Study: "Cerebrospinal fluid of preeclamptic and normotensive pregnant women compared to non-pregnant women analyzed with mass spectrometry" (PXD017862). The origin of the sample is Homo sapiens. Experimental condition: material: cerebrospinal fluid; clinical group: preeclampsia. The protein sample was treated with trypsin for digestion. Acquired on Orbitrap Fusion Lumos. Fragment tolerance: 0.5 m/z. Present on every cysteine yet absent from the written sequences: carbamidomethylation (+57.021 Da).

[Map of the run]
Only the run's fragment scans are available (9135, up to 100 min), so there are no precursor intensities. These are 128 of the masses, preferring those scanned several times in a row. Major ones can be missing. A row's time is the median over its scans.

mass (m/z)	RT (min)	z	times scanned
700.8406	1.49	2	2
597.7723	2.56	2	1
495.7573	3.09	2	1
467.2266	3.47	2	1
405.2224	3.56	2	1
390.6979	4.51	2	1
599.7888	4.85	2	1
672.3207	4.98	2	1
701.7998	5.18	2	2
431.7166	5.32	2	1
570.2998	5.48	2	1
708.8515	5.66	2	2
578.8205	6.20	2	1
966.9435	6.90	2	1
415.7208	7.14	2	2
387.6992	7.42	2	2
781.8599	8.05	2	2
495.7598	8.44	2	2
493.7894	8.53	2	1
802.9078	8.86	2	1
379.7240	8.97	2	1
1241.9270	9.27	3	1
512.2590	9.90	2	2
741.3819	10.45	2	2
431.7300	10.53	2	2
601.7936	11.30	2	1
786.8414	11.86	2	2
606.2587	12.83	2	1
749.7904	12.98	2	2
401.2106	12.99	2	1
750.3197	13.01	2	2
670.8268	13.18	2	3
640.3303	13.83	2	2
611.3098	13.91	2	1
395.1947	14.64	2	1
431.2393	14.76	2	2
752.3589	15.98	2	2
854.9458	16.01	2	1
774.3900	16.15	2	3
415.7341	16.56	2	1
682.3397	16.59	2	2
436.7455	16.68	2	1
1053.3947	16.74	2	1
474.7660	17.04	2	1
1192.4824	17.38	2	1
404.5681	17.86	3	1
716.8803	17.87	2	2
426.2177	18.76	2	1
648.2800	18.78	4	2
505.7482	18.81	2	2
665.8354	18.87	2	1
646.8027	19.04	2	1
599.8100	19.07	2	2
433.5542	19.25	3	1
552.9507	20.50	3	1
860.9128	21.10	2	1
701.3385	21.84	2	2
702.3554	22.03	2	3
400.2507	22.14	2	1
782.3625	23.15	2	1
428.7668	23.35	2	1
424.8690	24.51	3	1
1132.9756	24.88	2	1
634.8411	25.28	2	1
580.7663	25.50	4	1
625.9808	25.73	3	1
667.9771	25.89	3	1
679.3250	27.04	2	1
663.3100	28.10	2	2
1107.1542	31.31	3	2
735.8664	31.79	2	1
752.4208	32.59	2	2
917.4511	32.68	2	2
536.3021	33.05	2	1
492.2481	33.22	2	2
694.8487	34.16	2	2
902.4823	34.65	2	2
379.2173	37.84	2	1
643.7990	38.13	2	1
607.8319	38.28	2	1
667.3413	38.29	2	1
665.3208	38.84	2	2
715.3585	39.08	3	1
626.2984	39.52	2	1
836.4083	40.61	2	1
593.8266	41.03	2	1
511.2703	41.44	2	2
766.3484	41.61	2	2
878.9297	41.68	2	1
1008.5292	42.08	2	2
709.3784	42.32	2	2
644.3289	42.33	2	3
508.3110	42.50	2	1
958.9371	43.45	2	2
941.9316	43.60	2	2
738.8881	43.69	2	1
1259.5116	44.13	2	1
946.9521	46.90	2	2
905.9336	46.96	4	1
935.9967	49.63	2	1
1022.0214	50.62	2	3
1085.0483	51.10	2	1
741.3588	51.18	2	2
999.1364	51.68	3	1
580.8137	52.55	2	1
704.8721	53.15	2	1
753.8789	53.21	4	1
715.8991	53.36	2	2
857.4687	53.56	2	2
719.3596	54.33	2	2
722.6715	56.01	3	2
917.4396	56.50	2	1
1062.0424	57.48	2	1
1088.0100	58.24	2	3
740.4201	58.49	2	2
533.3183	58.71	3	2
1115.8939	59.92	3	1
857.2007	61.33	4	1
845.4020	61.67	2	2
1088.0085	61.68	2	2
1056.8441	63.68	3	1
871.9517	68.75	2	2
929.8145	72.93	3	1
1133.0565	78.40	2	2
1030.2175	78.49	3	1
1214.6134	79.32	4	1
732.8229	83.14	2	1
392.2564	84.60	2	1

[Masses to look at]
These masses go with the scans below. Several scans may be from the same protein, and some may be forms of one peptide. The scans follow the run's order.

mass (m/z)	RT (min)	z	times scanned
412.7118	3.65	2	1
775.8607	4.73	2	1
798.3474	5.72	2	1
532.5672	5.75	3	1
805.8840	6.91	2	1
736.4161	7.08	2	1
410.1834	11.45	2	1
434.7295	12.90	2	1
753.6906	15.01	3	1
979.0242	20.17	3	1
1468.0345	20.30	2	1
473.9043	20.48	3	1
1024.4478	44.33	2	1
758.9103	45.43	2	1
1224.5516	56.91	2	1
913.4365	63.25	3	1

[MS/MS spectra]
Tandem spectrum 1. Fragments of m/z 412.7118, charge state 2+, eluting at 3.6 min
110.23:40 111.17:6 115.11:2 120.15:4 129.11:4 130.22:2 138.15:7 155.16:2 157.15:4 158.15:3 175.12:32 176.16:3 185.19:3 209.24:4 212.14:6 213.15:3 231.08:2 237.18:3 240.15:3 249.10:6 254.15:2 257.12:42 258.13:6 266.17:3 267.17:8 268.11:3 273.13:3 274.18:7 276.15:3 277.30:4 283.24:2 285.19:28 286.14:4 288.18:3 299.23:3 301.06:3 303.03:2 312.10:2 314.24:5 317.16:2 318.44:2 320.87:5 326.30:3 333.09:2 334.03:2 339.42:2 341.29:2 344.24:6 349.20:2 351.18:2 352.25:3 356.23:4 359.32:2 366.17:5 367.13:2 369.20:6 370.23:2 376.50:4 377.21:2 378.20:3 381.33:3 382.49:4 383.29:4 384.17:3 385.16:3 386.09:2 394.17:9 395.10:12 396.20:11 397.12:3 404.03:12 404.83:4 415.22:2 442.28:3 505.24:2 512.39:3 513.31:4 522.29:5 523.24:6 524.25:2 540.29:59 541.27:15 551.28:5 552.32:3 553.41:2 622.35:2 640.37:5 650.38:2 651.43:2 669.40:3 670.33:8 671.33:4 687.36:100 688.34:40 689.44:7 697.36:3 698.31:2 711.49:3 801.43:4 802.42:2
Likeliest peptide: LCPAAHR
How sure: 85%
Not ruled out: anything else, 15%
Fragment matches:
imm H: 110.23
y1: 175.12
b2: 274.18
y2: 312.10
y3: 383.29
parent-H2O++: 404.03
b4: 442.28
b5: 513.31
y5: 551.28
y5 isotope: 552.32
b6: 650.38

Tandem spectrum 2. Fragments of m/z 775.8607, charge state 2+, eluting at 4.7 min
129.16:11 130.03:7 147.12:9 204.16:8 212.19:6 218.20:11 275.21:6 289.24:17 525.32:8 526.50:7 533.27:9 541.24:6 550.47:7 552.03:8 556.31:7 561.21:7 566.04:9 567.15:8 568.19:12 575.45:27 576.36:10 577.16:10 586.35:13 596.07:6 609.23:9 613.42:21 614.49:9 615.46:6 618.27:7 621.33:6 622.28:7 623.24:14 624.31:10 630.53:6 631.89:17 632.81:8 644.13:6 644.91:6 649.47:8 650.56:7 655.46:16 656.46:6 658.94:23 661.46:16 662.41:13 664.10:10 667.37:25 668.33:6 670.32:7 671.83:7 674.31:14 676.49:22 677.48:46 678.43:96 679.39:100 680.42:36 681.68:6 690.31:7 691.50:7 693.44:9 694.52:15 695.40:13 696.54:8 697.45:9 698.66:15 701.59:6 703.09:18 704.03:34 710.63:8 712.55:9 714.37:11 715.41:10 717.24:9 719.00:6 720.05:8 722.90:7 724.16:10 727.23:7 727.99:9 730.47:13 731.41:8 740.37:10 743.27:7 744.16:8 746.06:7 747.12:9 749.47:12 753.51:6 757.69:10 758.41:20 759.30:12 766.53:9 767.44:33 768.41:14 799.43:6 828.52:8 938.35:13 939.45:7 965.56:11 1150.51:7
Likeliest peptide: GSCGSHHNTPNLAAK
How sure: 99%
Fragment matches:
y1-H2O: 129.16
y1: 147.12
y2: 218.20
y3: 289.24
y10++: 552.03
b6-H2O: 568.19
b6: 586.35
y6: 613.42
y6 isotope: 614.49
y7-NH3: 697.45
y13++: 704.03
y7: 714.37
y8: 828.52
b9: 938.35
b9 isotope: 939.45
y9: 965.56

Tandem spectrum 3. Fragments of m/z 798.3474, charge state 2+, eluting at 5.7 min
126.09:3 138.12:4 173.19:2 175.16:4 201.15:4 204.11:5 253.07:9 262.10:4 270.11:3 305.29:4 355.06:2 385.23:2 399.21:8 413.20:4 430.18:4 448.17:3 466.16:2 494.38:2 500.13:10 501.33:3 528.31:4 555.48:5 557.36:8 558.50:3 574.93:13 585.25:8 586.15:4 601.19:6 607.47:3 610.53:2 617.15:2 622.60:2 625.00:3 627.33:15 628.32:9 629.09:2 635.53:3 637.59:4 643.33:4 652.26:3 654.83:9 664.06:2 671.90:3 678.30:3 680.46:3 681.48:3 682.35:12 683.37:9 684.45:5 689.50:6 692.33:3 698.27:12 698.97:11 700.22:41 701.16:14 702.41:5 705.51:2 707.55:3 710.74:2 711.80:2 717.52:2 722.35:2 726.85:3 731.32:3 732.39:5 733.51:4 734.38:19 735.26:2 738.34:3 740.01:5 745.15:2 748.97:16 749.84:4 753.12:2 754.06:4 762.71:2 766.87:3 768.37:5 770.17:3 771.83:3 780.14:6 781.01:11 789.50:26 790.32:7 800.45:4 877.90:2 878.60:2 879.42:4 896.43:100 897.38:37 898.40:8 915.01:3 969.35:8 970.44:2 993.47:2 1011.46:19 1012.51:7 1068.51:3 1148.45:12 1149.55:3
Likeliest peptide: VTSCHDPGDVEHSR
How sure: 99%
Fragment matches:
a2: 173.19
y1: 175.16
b2: 201.15
y2: 262.10
b3-H2O: 270.11
y3: 399.21
b4-H2O: 430.18
b4: 448.17
y4: 528.31
y10++: 574.93
b5: 585.25
y5: 627.33
y11++: 654.83
b6-H2O: 682.35
y12++: 698.27
b6: 700.22
b6 isotope: 701.16
y13++: 748.97
parent-H2O++: 789.50
y8-NH3: 879.42
y8: 896.43
y8 isotope: 897.38
b9: 969.35
b9 isotope: 970.44
y9-H2O: 993.47
y9: 1011.46
y9 isotope: 1012.51
b10: 1068.51
y10: 1148.45
y10 isotope: 1149.55

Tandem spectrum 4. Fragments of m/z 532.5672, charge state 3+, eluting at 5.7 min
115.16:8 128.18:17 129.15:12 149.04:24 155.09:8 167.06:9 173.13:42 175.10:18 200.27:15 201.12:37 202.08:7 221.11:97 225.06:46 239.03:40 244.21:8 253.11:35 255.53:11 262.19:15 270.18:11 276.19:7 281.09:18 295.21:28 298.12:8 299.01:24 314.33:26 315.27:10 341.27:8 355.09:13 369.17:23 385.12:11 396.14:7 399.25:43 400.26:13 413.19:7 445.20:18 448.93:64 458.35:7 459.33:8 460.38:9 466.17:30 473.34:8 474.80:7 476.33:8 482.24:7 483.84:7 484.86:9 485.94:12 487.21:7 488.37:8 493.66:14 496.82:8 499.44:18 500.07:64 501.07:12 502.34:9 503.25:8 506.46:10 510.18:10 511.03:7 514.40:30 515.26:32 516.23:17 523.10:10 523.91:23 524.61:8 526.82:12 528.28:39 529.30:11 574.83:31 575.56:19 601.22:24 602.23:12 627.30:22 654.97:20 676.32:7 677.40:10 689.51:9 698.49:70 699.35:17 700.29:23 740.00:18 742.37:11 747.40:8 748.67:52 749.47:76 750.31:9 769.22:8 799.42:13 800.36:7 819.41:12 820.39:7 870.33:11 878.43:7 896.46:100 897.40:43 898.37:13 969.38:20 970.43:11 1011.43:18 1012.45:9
The same neutral mass as scan 3, at another charge and at about the same time. Recurring here: scan 3's y4, y5, y8, y9, y10++, y11++, y12++ and y13++.
Likeliest peptide: VTSCHDPGDVEHSR
How sure: 99%
Fragment matches:
a2: 173.13
y1: 175.10
y3++: 200.27
b2: 201.12
y2-H2O: 244.21
y2: 262.19
b3-H2O: 270.18
y5++: 314.33
y3: 399.25
y8++: 448.93
y12+++: 466.17
b9-H2O++: 476.33
y9++: 506.46
parent-H2O+++: 526.82
y4: 528.28
y4 isotope: 529.30
y10++: 574.83
y5: 627.30
y11++: 654.97
y12++: 698.49
b6: 700.29
y6: 742.37
y13++: 748.67
y7: 799.42
y7 isotope: 800.36
y8-H2O: 878.43
y8: 896.46
y8 isotope: 897.40
b9: 969.38
b9 isotope: 970.43
y9: 1011.43
y9 isotope: 1012.45

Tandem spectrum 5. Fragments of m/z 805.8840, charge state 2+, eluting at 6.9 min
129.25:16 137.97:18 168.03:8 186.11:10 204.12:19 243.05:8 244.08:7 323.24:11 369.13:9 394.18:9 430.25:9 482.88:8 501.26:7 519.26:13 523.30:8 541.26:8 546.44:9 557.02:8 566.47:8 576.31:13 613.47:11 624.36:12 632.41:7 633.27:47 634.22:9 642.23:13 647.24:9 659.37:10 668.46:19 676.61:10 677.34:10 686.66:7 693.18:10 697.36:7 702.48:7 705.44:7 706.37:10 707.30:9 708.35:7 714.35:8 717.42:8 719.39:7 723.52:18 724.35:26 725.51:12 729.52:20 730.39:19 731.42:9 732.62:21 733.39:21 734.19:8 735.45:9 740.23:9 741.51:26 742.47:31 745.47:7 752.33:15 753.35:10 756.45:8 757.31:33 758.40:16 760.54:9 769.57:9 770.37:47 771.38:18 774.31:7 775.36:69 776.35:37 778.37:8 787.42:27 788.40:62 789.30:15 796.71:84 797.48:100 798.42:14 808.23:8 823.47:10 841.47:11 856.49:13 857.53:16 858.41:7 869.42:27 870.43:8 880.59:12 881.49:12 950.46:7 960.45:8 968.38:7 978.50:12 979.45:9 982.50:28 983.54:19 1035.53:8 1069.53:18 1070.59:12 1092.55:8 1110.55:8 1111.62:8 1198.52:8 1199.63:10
Likeliest peptide: QDGEGALAAPEAEPAGK
How sure: 45%
Not ruled out: anything else, 55%
Fragment matches:
y2-H2O: 186.11
y2: 204.12
b4: 430.25
y5: 501.26
b6-NH3: 541.26
b8-H2O: 724.35
b8-H2O isotope: 725.51
b8: 742.47
parent-H2O++: 796.71
y9: 869.42
y9 isotope: 870.43
y11-H2O: 1035.53
b12-H2O: 1092.55
b12: 1110.55

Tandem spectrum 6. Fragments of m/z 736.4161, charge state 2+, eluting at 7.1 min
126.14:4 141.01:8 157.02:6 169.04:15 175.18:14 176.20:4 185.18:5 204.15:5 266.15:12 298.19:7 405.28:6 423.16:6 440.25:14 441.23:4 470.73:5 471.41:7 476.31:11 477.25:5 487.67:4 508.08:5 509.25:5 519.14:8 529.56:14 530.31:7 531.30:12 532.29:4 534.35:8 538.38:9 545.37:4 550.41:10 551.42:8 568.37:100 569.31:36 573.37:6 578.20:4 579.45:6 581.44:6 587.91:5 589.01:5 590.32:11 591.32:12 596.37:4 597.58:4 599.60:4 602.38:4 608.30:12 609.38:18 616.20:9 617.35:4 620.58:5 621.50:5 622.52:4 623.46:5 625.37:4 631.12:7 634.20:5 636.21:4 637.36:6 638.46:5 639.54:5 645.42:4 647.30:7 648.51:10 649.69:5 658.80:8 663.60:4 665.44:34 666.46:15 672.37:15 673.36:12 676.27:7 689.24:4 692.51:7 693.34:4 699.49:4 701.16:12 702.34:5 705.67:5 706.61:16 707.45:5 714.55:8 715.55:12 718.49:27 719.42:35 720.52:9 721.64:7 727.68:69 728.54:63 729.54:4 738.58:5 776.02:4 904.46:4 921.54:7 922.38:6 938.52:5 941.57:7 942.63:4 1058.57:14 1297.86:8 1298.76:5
Likeliest peptide: ALLVHGGHRPSTAR
How sure: 99%
Fragment matches:
y1: 175.18
b2: 185.18
b3: 298.19
y10-H2O++: 529.56
y5: 531.30
y5 isotope: 532.29
b5: 534.35
y10++: 538.38
b6-H2O: 573.37
b6: 591.32
b7: 648.51
b7 isotope: 649.69
y13++: 701.16
parent-H2O++: 727.68
y9-NH3: 921.54
y9: 938.52
b9: 941.57
b9 isotope: 942.63
y10-NH3: 1058.57
b13: 1297.86
b13 isotope: 1298.76

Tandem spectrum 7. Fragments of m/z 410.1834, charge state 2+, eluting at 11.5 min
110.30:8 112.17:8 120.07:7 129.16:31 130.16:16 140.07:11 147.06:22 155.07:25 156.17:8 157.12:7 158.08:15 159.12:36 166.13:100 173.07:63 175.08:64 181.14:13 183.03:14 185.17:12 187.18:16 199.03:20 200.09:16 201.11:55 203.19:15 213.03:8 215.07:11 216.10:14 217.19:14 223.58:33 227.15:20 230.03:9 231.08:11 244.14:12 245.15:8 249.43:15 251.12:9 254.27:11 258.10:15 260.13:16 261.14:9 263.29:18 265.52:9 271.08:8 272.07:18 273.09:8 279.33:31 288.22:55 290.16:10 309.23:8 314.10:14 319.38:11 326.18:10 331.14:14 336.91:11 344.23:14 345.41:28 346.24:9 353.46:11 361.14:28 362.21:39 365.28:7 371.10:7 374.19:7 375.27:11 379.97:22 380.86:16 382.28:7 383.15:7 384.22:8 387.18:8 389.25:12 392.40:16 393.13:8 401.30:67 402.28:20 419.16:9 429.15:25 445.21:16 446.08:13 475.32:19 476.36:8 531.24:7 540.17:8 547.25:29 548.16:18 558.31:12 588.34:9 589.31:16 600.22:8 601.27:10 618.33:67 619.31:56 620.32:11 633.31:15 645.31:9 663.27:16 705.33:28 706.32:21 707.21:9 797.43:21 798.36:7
Likeliest peptide: EASGGDQR
How sure: 60%
Not ruled out: EASGGQDR, 15%; PSCGGWR, 10%; anything else, 15%
Fragment matches, taking the likeliest candidate:
a2: 173.07
y1: 175.08
b2: 201.11
a3: 260.13
b3: 288.22
a5: 374.19
b5-H2O: 384.22
parent-H2O++: 401.30
y4: 475.32
y4 isotope: 476.36
y6: 619.31
y6 isotope: 620.32
b7: 645.31

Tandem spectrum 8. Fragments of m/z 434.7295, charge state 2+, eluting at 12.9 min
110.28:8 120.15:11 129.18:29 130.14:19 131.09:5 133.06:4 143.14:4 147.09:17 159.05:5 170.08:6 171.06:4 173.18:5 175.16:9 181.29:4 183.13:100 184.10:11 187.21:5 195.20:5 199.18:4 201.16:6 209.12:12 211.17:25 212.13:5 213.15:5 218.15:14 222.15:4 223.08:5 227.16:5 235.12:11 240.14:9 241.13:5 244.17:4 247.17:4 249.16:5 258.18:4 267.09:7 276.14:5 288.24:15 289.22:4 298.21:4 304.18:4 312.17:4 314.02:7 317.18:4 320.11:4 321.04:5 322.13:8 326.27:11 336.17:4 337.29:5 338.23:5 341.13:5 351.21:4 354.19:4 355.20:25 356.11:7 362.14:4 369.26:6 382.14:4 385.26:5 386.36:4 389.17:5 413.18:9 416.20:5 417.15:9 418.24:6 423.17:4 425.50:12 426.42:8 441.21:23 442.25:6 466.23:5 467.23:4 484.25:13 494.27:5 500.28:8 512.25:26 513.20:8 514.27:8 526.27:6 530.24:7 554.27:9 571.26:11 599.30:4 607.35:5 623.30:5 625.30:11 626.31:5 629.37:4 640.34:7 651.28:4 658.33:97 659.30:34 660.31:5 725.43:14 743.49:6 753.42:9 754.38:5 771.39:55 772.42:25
Likeliest peptide: EAIAEHAK
How sure: 98%
Fragment matches:
imm H: 110.28
y1-H2O: 129.18
y1: 147.09
a2: 173.18
b2-H2O: 183.13
y2: 218.15
y3: 355.20
y3 isotope: 356.11
b4: 385.26
y4-H2O: 466.23
y4: 484.25

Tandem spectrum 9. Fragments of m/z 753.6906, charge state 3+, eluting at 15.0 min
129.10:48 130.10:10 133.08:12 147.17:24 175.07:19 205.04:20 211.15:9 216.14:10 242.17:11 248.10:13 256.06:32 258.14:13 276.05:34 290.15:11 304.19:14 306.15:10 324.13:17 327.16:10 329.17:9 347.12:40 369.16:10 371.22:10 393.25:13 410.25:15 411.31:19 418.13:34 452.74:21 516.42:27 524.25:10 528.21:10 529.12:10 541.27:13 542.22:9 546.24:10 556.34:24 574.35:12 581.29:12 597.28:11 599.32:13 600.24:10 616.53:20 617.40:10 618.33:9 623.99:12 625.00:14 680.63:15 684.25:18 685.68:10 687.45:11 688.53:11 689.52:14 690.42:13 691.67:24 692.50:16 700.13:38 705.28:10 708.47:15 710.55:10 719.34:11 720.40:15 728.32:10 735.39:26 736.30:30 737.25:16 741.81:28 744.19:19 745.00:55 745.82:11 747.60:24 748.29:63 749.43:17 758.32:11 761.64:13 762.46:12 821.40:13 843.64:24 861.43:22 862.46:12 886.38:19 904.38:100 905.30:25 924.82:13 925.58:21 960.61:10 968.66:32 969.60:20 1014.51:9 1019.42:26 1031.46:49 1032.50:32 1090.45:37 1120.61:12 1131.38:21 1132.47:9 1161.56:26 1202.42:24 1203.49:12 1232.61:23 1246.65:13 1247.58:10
Likeliest peptide: EGHSYYYISKPIHQHEDR
How sure: 99%
Fragment matches:
y1: 175.07
y2: 290.15
b3-H2O: 306.15
b3: 324.13
b6++: 369.16
b4 or y6++: 411.31
y4: 556.34
b5: 574.35
y10++: 623.99
y11++: 680.63
y5: 684.25
y6: 821.40
y13++ or b14-H2O++: 843.64
y15++: 968.66
y8-NH3: 1014.51
y8: 1031.46
y8 isotope: 1032.50
y10: 1246.65
y10 isotope: 1247.58

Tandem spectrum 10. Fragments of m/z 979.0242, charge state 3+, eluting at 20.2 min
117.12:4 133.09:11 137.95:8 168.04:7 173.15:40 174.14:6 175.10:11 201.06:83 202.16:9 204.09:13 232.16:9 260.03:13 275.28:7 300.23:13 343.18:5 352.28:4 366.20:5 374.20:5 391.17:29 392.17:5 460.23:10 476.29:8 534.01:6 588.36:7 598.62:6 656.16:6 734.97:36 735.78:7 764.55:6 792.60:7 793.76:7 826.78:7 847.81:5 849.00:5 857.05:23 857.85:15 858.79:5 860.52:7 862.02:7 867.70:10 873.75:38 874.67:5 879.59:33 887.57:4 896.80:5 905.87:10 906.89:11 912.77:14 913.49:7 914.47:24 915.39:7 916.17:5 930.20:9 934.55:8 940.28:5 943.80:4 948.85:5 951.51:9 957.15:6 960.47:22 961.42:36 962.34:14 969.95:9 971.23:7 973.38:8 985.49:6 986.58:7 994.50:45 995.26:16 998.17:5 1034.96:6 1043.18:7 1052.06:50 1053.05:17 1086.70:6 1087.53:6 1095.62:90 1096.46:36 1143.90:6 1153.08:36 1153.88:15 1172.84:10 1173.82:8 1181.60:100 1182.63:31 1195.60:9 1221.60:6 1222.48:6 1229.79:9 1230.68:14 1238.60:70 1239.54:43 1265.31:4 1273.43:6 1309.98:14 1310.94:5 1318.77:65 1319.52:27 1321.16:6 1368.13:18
Likeliest peptide: SLVCNGDSDCDEDSADEDRCEDSER
How sure: 99%
Fragment matches:
a2: 173.15
y1: 175.10
b2: 201.06
b3: 300.23
y3: 391.17
y3 isotope: 392.17
b4: 460.23
y7++: 476.29
y12++: 734.97
y14++: 857.05
y22+++: 879.59
y15++: 914.47
y7: 951.51
y16++: 994.50
y17++: 1052.06
y18++: 1095.62
y19++: 1153.08
y20++: 1181.60
y9: 1195.60
y21++: 1238.60
y22++: 1318.77
y23++: 1368.13

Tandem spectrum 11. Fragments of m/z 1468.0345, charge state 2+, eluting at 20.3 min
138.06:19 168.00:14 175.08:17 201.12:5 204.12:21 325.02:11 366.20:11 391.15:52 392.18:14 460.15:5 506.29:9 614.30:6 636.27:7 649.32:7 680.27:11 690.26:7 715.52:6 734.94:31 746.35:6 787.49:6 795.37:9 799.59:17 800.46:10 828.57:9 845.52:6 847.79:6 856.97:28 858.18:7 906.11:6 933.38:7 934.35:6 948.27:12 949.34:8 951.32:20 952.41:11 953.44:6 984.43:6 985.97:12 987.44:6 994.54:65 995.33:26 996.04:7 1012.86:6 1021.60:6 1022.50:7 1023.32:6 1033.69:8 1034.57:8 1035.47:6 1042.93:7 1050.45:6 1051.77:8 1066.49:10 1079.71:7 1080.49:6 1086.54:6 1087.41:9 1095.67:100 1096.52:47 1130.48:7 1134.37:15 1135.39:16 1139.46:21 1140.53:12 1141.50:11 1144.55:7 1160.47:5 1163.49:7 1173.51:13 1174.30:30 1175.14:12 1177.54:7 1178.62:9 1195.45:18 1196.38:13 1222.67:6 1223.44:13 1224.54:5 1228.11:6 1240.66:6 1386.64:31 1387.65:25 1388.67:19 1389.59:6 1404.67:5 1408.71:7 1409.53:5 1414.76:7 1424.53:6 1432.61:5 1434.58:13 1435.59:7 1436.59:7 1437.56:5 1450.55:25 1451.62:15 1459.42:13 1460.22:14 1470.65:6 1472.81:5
Same neutral mass as scan 10, at another charge and at about the same time. Recurring here: scan 10's y3, y7, y9, y12++, y14++, y16++, y17++ and y18++.
Likeliest peptide: SLVCNGDSDCDEDSADEDRCEDSER
How sure: 99%
Fragment matches:
y1: 175.08
b2: 201.12
y3: 391.15
y3 isotope: 392.18
b4: 460.15
y4: 506.29
b6-NH3: 614.30
y12++: 734.94
b7: 746.35
y6: 795.37
y14++: 856.97
y7-H2O: 933.38
b9: 948.27
b9 isotope: 949.34
y7: 951.32
y7 isotope: 952.41
y16++: 994.54
y17++: 1051.77
y8: 1066.49
y18++: 1095.67
y9-H2O: 1177.54
y9: 1195.45
y9 isotope: 1196.38
b11: 1223.44
b11 isotope: 1224.54
y24++: 1424.53
y12-H2O or b13-NH3: 1450.55

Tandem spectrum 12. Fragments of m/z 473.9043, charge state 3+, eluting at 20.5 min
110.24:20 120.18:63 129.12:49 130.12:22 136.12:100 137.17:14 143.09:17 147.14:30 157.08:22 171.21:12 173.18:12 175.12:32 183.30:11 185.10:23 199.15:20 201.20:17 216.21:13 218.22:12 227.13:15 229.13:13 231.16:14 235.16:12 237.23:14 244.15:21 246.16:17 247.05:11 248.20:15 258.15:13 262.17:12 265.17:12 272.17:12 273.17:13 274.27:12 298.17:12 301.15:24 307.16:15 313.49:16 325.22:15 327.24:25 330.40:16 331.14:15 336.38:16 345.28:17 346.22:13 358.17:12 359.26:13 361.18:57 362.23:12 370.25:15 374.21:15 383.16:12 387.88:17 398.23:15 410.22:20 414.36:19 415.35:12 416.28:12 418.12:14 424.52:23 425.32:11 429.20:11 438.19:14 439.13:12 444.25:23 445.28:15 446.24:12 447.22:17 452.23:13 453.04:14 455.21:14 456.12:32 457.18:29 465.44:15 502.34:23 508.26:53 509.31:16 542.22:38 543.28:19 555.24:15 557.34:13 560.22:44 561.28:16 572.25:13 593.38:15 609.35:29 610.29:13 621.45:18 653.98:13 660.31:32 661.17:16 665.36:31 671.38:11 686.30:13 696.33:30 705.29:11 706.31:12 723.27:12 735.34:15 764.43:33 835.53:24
Likeliest peptide: ISTDLDDDLSLGR
How sure: 90%
Not ruled out: RLGM[+15.9949]FNIQHCK, 5%
Fragment matches, taking the likeliest candidate:
y1: 175.12
b2: 201.20
y3: 345.28
b8++: 438.19
y9++ or a5: 502.34
y10++: 560.22
y12++: 653.98
y6: 660.31
y6 isotope: 661.17

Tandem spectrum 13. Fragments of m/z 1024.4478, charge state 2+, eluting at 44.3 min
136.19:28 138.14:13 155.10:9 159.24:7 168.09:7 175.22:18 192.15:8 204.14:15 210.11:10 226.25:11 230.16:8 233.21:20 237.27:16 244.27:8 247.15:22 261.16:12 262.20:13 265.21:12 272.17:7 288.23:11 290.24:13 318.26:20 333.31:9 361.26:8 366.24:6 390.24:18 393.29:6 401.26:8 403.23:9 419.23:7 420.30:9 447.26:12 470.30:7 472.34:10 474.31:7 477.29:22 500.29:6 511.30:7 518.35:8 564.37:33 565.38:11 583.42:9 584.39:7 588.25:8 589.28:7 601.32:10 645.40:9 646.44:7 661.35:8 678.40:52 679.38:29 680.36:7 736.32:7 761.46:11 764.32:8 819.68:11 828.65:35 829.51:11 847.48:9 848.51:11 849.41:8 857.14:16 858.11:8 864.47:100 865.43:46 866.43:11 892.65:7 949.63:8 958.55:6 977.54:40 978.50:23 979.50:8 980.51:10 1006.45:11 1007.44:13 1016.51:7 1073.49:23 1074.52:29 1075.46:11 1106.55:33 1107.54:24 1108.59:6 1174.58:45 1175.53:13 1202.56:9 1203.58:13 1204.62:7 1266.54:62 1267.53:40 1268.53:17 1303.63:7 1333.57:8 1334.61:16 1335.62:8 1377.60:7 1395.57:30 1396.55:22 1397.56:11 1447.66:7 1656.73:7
Likeliest peptide: YTAGPYECEIWNSGSASR
How sure: 99%
Fragment matches:
imm W: 159.24
y1: 175.22
a2: 237.27
y2-H2O: 244.27
b2-H2O: 247.15
y2: 262.20
b2: 265.21
b3-H2O: 318.26
y3: 333.31
b4: 393.29
y4-NH3: 403.23
y4: 420.30
b5-H2O: 472.34
y5: 477.29
y6: 564.37
y6 isotope: 565.38
y7-NH3: 661.35
y7: 678.40
y7 isotope: 679.38
b7-H2O: 764.32
y14++: 828.65
y8-NH3: 847.48
y15++: 857.14
y8: 864.47
y8 isotope: 865.43
y16++: 892.65
y9: 977.54
y9 isotope: 978.50
y10: 1106.55
y10 isotope: 1107.54
y11: 1266.54
y11 isotope: 1267.53
y12-H2O: 1377.60
y12: 1395.57
y12 isotope: 1396.55

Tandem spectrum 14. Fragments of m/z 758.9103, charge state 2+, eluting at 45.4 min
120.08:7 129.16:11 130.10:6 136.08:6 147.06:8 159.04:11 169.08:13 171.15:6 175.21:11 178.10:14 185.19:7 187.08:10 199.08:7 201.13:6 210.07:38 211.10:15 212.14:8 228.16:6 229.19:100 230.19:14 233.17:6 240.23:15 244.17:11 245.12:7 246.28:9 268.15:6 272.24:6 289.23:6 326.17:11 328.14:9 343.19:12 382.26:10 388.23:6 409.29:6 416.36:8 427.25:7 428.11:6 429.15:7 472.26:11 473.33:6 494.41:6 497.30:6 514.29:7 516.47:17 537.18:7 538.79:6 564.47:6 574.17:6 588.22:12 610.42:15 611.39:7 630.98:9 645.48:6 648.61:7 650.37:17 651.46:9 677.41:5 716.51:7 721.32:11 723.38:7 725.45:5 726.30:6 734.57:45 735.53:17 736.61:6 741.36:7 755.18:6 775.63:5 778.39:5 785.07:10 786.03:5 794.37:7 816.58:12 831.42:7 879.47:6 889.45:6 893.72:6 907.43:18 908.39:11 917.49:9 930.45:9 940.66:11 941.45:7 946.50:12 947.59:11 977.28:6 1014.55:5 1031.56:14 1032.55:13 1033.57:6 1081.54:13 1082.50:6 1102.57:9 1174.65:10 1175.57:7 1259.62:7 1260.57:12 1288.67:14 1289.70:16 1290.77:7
Likeliest peptide: VSAPSGTGHLPGLNPL
How sure: 99%
Fragment matches:
a2: 159.04
b2-H2O: 169.08
b2: 187.08
y2: 229.19
b3-H2O: 240.23
y3-NH3: 326.17
y3: 343.19
y6: 610.42
y6 isotope: 611.39
y7: 723.38
b9: 794.37
a10: 879.47
b10-H2O: 889.45
b10: 907.43
b10 isotope: 908.39
y9: 917.49
b13: 1174.65
b13 isotope: 1175.57
y13: 1259.62
b14: 1288.67

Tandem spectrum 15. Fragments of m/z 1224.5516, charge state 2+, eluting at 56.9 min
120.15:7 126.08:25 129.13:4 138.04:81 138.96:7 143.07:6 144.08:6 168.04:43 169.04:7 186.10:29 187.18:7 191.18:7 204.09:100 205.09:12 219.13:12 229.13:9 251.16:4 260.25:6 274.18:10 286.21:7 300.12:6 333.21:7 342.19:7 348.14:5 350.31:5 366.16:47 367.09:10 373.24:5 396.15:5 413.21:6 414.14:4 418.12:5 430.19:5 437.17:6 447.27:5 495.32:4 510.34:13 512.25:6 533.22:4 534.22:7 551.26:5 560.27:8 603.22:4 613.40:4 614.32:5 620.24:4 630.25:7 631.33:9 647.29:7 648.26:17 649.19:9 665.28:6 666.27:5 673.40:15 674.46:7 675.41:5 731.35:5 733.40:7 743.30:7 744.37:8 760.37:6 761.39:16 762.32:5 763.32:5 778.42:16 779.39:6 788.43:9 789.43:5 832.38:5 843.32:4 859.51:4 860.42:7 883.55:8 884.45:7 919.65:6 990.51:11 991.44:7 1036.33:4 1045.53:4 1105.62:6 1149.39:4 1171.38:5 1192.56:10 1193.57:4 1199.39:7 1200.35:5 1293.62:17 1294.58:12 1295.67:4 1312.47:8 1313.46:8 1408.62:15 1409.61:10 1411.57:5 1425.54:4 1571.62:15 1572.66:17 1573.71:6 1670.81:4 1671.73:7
Likeliest peptide: SMFANNLVYDTSDSDDYHLLK
How sure: 99%
Fragment matches:
imm F: 120.15
y1-H2O: 129.13
a2: 191.18
b2: 219.13
y2: 260.25
b3-H2O: 348.14
b3: 366.16
b3 isotope: 367.09
y3: 373.24
b4: 437.17
y4: 510.34
b5-H2O: 533.22
b5-NH3: 534.22
b5: 551.26
b6-NH3: 648.26
b6-NH3 isotope: 649.19
b6: 665.28
y5: 673.40
y5 isotope: 674.46
b7-H2O: 760.37
b7-NH3: 761.39
b7-NH3 isotope: 762.32
b7: 778.42
b7 isotope: 779.39
y6: 788.43
y6 isotope: 789.43
b8-H2O: 859.51
b8-NH3: 860.42
y15-H2O++: 883.55
y8: 990.51
y8 isotope: 991.44
y9: 1105.62
y10: 1192.56
y10 isotope: 1193.57
y11: 1293.62
y11 isotope: 1294.58
y12: 1408.62
y12 isotope: 1409.61
y13: 1571.62
y13 isotope: 1572.66
y14: 1670.81

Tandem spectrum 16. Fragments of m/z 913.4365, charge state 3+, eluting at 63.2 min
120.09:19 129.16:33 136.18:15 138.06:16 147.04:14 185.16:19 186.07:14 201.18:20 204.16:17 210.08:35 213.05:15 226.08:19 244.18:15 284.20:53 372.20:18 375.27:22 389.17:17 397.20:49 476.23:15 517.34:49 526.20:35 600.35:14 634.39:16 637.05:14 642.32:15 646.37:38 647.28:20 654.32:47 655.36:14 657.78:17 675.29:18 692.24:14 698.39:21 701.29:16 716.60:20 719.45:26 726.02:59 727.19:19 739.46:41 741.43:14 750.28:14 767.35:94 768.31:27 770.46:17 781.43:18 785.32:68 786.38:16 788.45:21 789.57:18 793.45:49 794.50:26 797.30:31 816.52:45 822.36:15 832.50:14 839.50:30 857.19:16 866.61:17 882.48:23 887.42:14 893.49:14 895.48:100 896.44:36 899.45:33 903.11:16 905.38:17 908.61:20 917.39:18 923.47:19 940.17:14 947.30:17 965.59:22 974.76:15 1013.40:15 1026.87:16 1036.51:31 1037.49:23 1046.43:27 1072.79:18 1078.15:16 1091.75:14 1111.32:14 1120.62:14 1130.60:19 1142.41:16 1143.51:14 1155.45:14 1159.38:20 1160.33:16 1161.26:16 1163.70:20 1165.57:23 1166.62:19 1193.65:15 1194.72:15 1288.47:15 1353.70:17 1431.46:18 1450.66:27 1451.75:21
Likeliest peptide: VTGNPGDEEFIEPSTENEFGLTSLR
How sure: 90%
Fragment matches:
imm F: 120.09
b2: 201.18
b4: 372.20
y3: 375.27
y7++: 397.20
y4: 476.23
b6: 526.20
y6: 646.37
y6 isotope: 647.28
y13++: 726.02
b8: 770.46
y7: 793.45
y7 isotope: 794.50
b9: 899.45
y9: 1036.51
y9 isotope: 1037.49
b10: 1046.43
y10: 1165.57
y10 isotope: 1166.62
b12: 1288.47
y12: 1353.70
y13: 1450.66
y13 isotope: 1451.75

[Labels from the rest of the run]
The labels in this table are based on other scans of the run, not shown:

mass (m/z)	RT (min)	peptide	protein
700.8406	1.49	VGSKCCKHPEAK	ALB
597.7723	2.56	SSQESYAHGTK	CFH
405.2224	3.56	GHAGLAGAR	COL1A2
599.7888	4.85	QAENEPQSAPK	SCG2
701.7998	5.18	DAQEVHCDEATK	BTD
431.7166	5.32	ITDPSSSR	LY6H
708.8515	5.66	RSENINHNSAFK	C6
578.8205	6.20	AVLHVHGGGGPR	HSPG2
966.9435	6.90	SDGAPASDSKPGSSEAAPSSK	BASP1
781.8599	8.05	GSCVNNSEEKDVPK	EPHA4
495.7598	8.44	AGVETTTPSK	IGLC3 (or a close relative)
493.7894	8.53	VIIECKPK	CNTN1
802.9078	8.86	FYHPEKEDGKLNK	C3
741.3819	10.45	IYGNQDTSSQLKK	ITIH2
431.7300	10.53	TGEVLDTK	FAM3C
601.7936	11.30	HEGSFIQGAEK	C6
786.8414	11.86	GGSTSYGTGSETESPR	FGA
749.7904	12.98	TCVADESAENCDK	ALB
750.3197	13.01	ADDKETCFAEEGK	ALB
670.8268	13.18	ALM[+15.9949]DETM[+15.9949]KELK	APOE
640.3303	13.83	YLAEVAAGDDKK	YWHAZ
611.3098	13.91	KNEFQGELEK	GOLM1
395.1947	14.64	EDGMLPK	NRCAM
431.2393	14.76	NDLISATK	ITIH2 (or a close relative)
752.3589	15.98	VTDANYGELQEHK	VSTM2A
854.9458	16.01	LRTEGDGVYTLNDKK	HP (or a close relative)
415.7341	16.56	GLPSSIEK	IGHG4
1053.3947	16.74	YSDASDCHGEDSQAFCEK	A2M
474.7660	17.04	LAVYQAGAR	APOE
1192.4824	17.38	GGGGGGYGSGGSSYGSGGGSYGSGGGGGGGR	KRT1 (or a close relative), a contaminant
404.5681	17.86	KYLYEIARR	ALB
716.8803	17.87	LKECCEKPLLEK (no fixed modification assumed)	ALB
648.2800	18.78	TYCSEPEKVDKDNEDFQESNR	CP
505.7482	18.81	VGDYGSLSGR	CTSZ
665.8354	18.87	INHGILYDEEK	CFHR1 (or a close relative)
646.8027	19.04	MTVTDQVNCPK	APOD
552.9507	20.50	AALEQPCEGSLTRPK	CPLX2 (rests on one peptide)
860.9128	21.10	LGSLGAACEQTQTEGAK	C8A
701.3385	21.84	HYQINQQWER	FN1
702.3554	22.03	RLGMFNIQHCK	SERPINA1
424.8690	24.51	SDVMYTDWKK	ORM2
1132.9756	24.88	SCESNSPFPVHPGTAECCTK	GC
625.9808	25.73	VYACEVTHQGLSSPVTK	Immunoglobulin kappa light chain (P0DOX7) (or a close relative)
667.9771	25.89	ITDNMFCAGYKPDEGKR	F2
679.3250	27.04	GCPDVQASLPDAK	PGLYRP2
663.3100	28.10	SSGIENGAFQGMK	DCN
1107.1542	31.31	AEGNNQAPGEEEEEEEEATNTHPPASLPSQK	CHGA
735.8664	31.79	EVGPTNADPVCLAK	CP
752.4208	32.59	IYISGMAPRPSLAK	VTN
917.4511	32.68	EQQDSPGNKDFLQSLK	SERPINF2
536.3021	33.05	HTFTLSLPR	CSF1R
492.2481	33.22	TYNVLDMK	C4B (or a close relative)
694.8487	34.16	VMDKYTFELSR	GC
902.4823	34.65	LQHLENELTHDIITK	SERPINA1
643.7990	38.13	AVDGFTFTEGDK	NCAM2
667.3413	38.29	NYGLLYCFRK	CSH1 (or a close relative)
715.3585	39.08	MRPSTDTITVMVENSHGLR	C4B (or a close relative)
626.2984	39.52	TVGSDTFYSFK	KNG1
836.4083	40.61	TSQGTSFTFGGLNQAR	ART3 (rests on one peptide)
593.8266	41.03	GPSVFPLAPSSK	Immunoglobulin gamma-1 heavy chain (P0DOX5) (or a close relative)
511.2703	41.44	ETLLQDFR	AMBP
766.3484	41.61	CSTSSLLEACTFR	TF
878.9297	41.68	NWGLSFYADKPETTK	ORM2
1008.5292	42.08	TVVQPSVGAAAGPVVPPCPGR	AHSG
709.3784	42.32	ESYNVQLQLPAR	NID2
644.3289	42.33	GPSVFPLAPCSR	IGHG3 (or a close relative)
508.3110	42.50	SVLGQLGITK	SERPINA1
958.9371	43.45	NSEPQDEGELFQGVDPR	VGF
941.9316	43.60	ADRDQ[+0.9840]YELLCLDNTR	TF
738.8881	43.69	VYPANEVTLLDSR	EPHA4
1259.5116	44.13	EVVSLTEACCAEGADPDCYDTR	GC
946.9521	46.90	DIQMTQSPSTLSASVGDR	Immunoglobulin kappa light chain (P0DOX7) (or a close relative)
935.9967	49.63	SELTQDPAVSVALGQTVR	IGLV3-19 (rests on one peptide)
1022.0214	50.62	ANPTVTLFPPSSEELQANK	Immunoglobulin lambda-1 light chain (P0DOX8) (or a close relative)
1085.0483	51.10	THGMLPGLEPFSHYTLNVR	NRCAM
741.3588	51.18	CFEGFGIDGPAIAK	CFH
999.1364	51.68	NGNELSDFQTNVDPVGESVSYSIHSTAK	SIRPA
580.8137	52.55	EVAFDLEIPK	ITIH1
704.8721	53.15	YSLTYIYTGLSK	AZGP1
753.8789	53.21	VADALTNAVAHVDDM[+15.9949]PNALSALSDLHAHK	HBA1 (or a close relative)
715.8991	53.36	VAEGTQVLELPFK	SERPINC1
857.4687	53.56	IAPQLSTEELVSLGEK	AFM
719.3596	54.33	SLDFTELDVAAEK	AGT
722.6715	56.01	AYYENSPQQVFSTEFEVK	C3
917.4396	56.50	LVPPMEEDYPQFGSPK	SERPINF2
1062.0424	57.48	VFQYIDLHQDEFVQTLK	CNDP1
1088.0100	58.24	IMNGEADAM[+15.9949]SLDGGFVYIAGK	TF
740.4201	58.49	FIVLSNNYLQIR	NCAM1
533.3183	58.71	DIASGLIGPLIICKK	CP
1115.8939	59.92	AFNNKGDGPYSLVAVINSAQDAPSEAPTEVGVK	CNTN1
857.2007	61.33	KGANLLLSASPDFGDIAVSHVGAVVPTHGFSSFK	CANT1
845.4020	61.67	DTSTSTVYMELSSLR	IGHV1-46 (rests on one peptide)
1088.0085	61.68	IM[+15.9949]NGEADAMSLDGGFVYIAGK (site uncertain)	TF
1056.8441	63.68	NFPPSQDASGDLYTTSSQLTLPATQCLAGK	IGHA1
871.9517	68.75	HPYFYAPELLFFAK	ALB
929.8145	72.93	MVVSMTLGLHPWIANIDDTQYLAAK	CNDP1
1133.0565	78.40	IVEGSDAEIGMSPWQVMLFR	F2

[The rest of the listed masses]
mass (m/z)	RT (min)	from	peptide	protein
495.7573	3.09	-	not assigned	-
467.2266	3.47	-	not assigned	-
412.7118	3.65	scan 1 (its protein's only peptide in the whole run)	LCPAAHR	ABCA10 (rests on one peptide)
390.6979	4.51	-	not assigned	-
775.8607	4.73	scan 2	GSCGSHHNTPNLAAK	ADAM12
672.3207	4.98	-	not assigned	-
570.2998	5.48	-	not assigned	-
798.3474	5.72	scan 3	VTSCHDPGDVEHSR	SEZ6
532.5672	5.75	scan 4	VTSCHDPGDVEHSR	SEZ6
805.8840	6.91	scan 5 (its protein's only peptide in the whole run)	QDGEGALAAPEAEPAGK (only a guess)	ERICH3, if the peptide is right (rests on one peptide)
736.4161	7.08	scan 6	ALLVHGGHRPSTAR	MEGF8
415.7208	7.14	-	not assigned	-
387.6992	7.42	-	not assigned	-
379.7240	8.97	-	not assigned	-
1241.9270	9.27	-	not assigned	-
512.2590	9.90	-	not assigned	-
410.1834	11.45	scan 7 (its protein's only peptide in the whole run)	EASGGDQR (uncertain)	PRSS35, if the peptide is right (rests on one peptide)
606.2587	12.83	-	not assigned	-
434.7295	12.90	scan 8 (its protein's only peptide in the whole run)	EAIAEHAK	PREPL (rests on one peptide)
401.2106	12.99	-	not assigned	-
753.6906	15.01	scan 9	EGHSYYYISKPIHQHEDR	EFNA1
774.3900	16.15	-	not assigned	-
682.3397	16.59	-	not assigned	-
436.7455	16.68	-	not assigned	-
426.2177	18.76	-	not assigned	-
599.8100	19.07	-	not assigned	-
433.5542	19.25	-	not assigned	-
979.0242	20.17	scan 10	SLVCNGDSDCDEDSADEDRCEDSER	C7
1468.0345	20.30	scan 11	SLVCNGDSDCDEDSADEDRCEDSER	C7
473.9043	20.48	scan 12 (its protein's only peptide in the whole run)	ISTDLDDDLSLGR	TTC29 (rests on one peptide)
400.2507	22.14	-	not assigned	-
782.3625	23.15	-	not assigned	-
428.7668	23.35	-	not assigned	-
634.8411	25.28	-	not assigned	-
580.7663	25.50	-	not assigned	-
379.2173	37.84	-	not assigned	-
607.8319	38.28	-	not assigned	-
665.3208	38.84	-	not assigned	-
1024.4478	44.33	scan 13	YTAGPYECEIWNSGSASR	PSG11
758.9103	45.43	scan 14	VSAPSGTGHLPGLNPL	PSG3
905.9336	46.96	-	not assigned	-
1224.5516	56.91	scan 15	SMFANNLVYDTSDSDDYHLLK	CSH1 (or a close relative)
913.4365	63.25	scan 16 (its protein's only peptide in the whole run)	VTGNPGDEEFIEPSTENEFGLTSLR	HEG1 (rests on one peptide)
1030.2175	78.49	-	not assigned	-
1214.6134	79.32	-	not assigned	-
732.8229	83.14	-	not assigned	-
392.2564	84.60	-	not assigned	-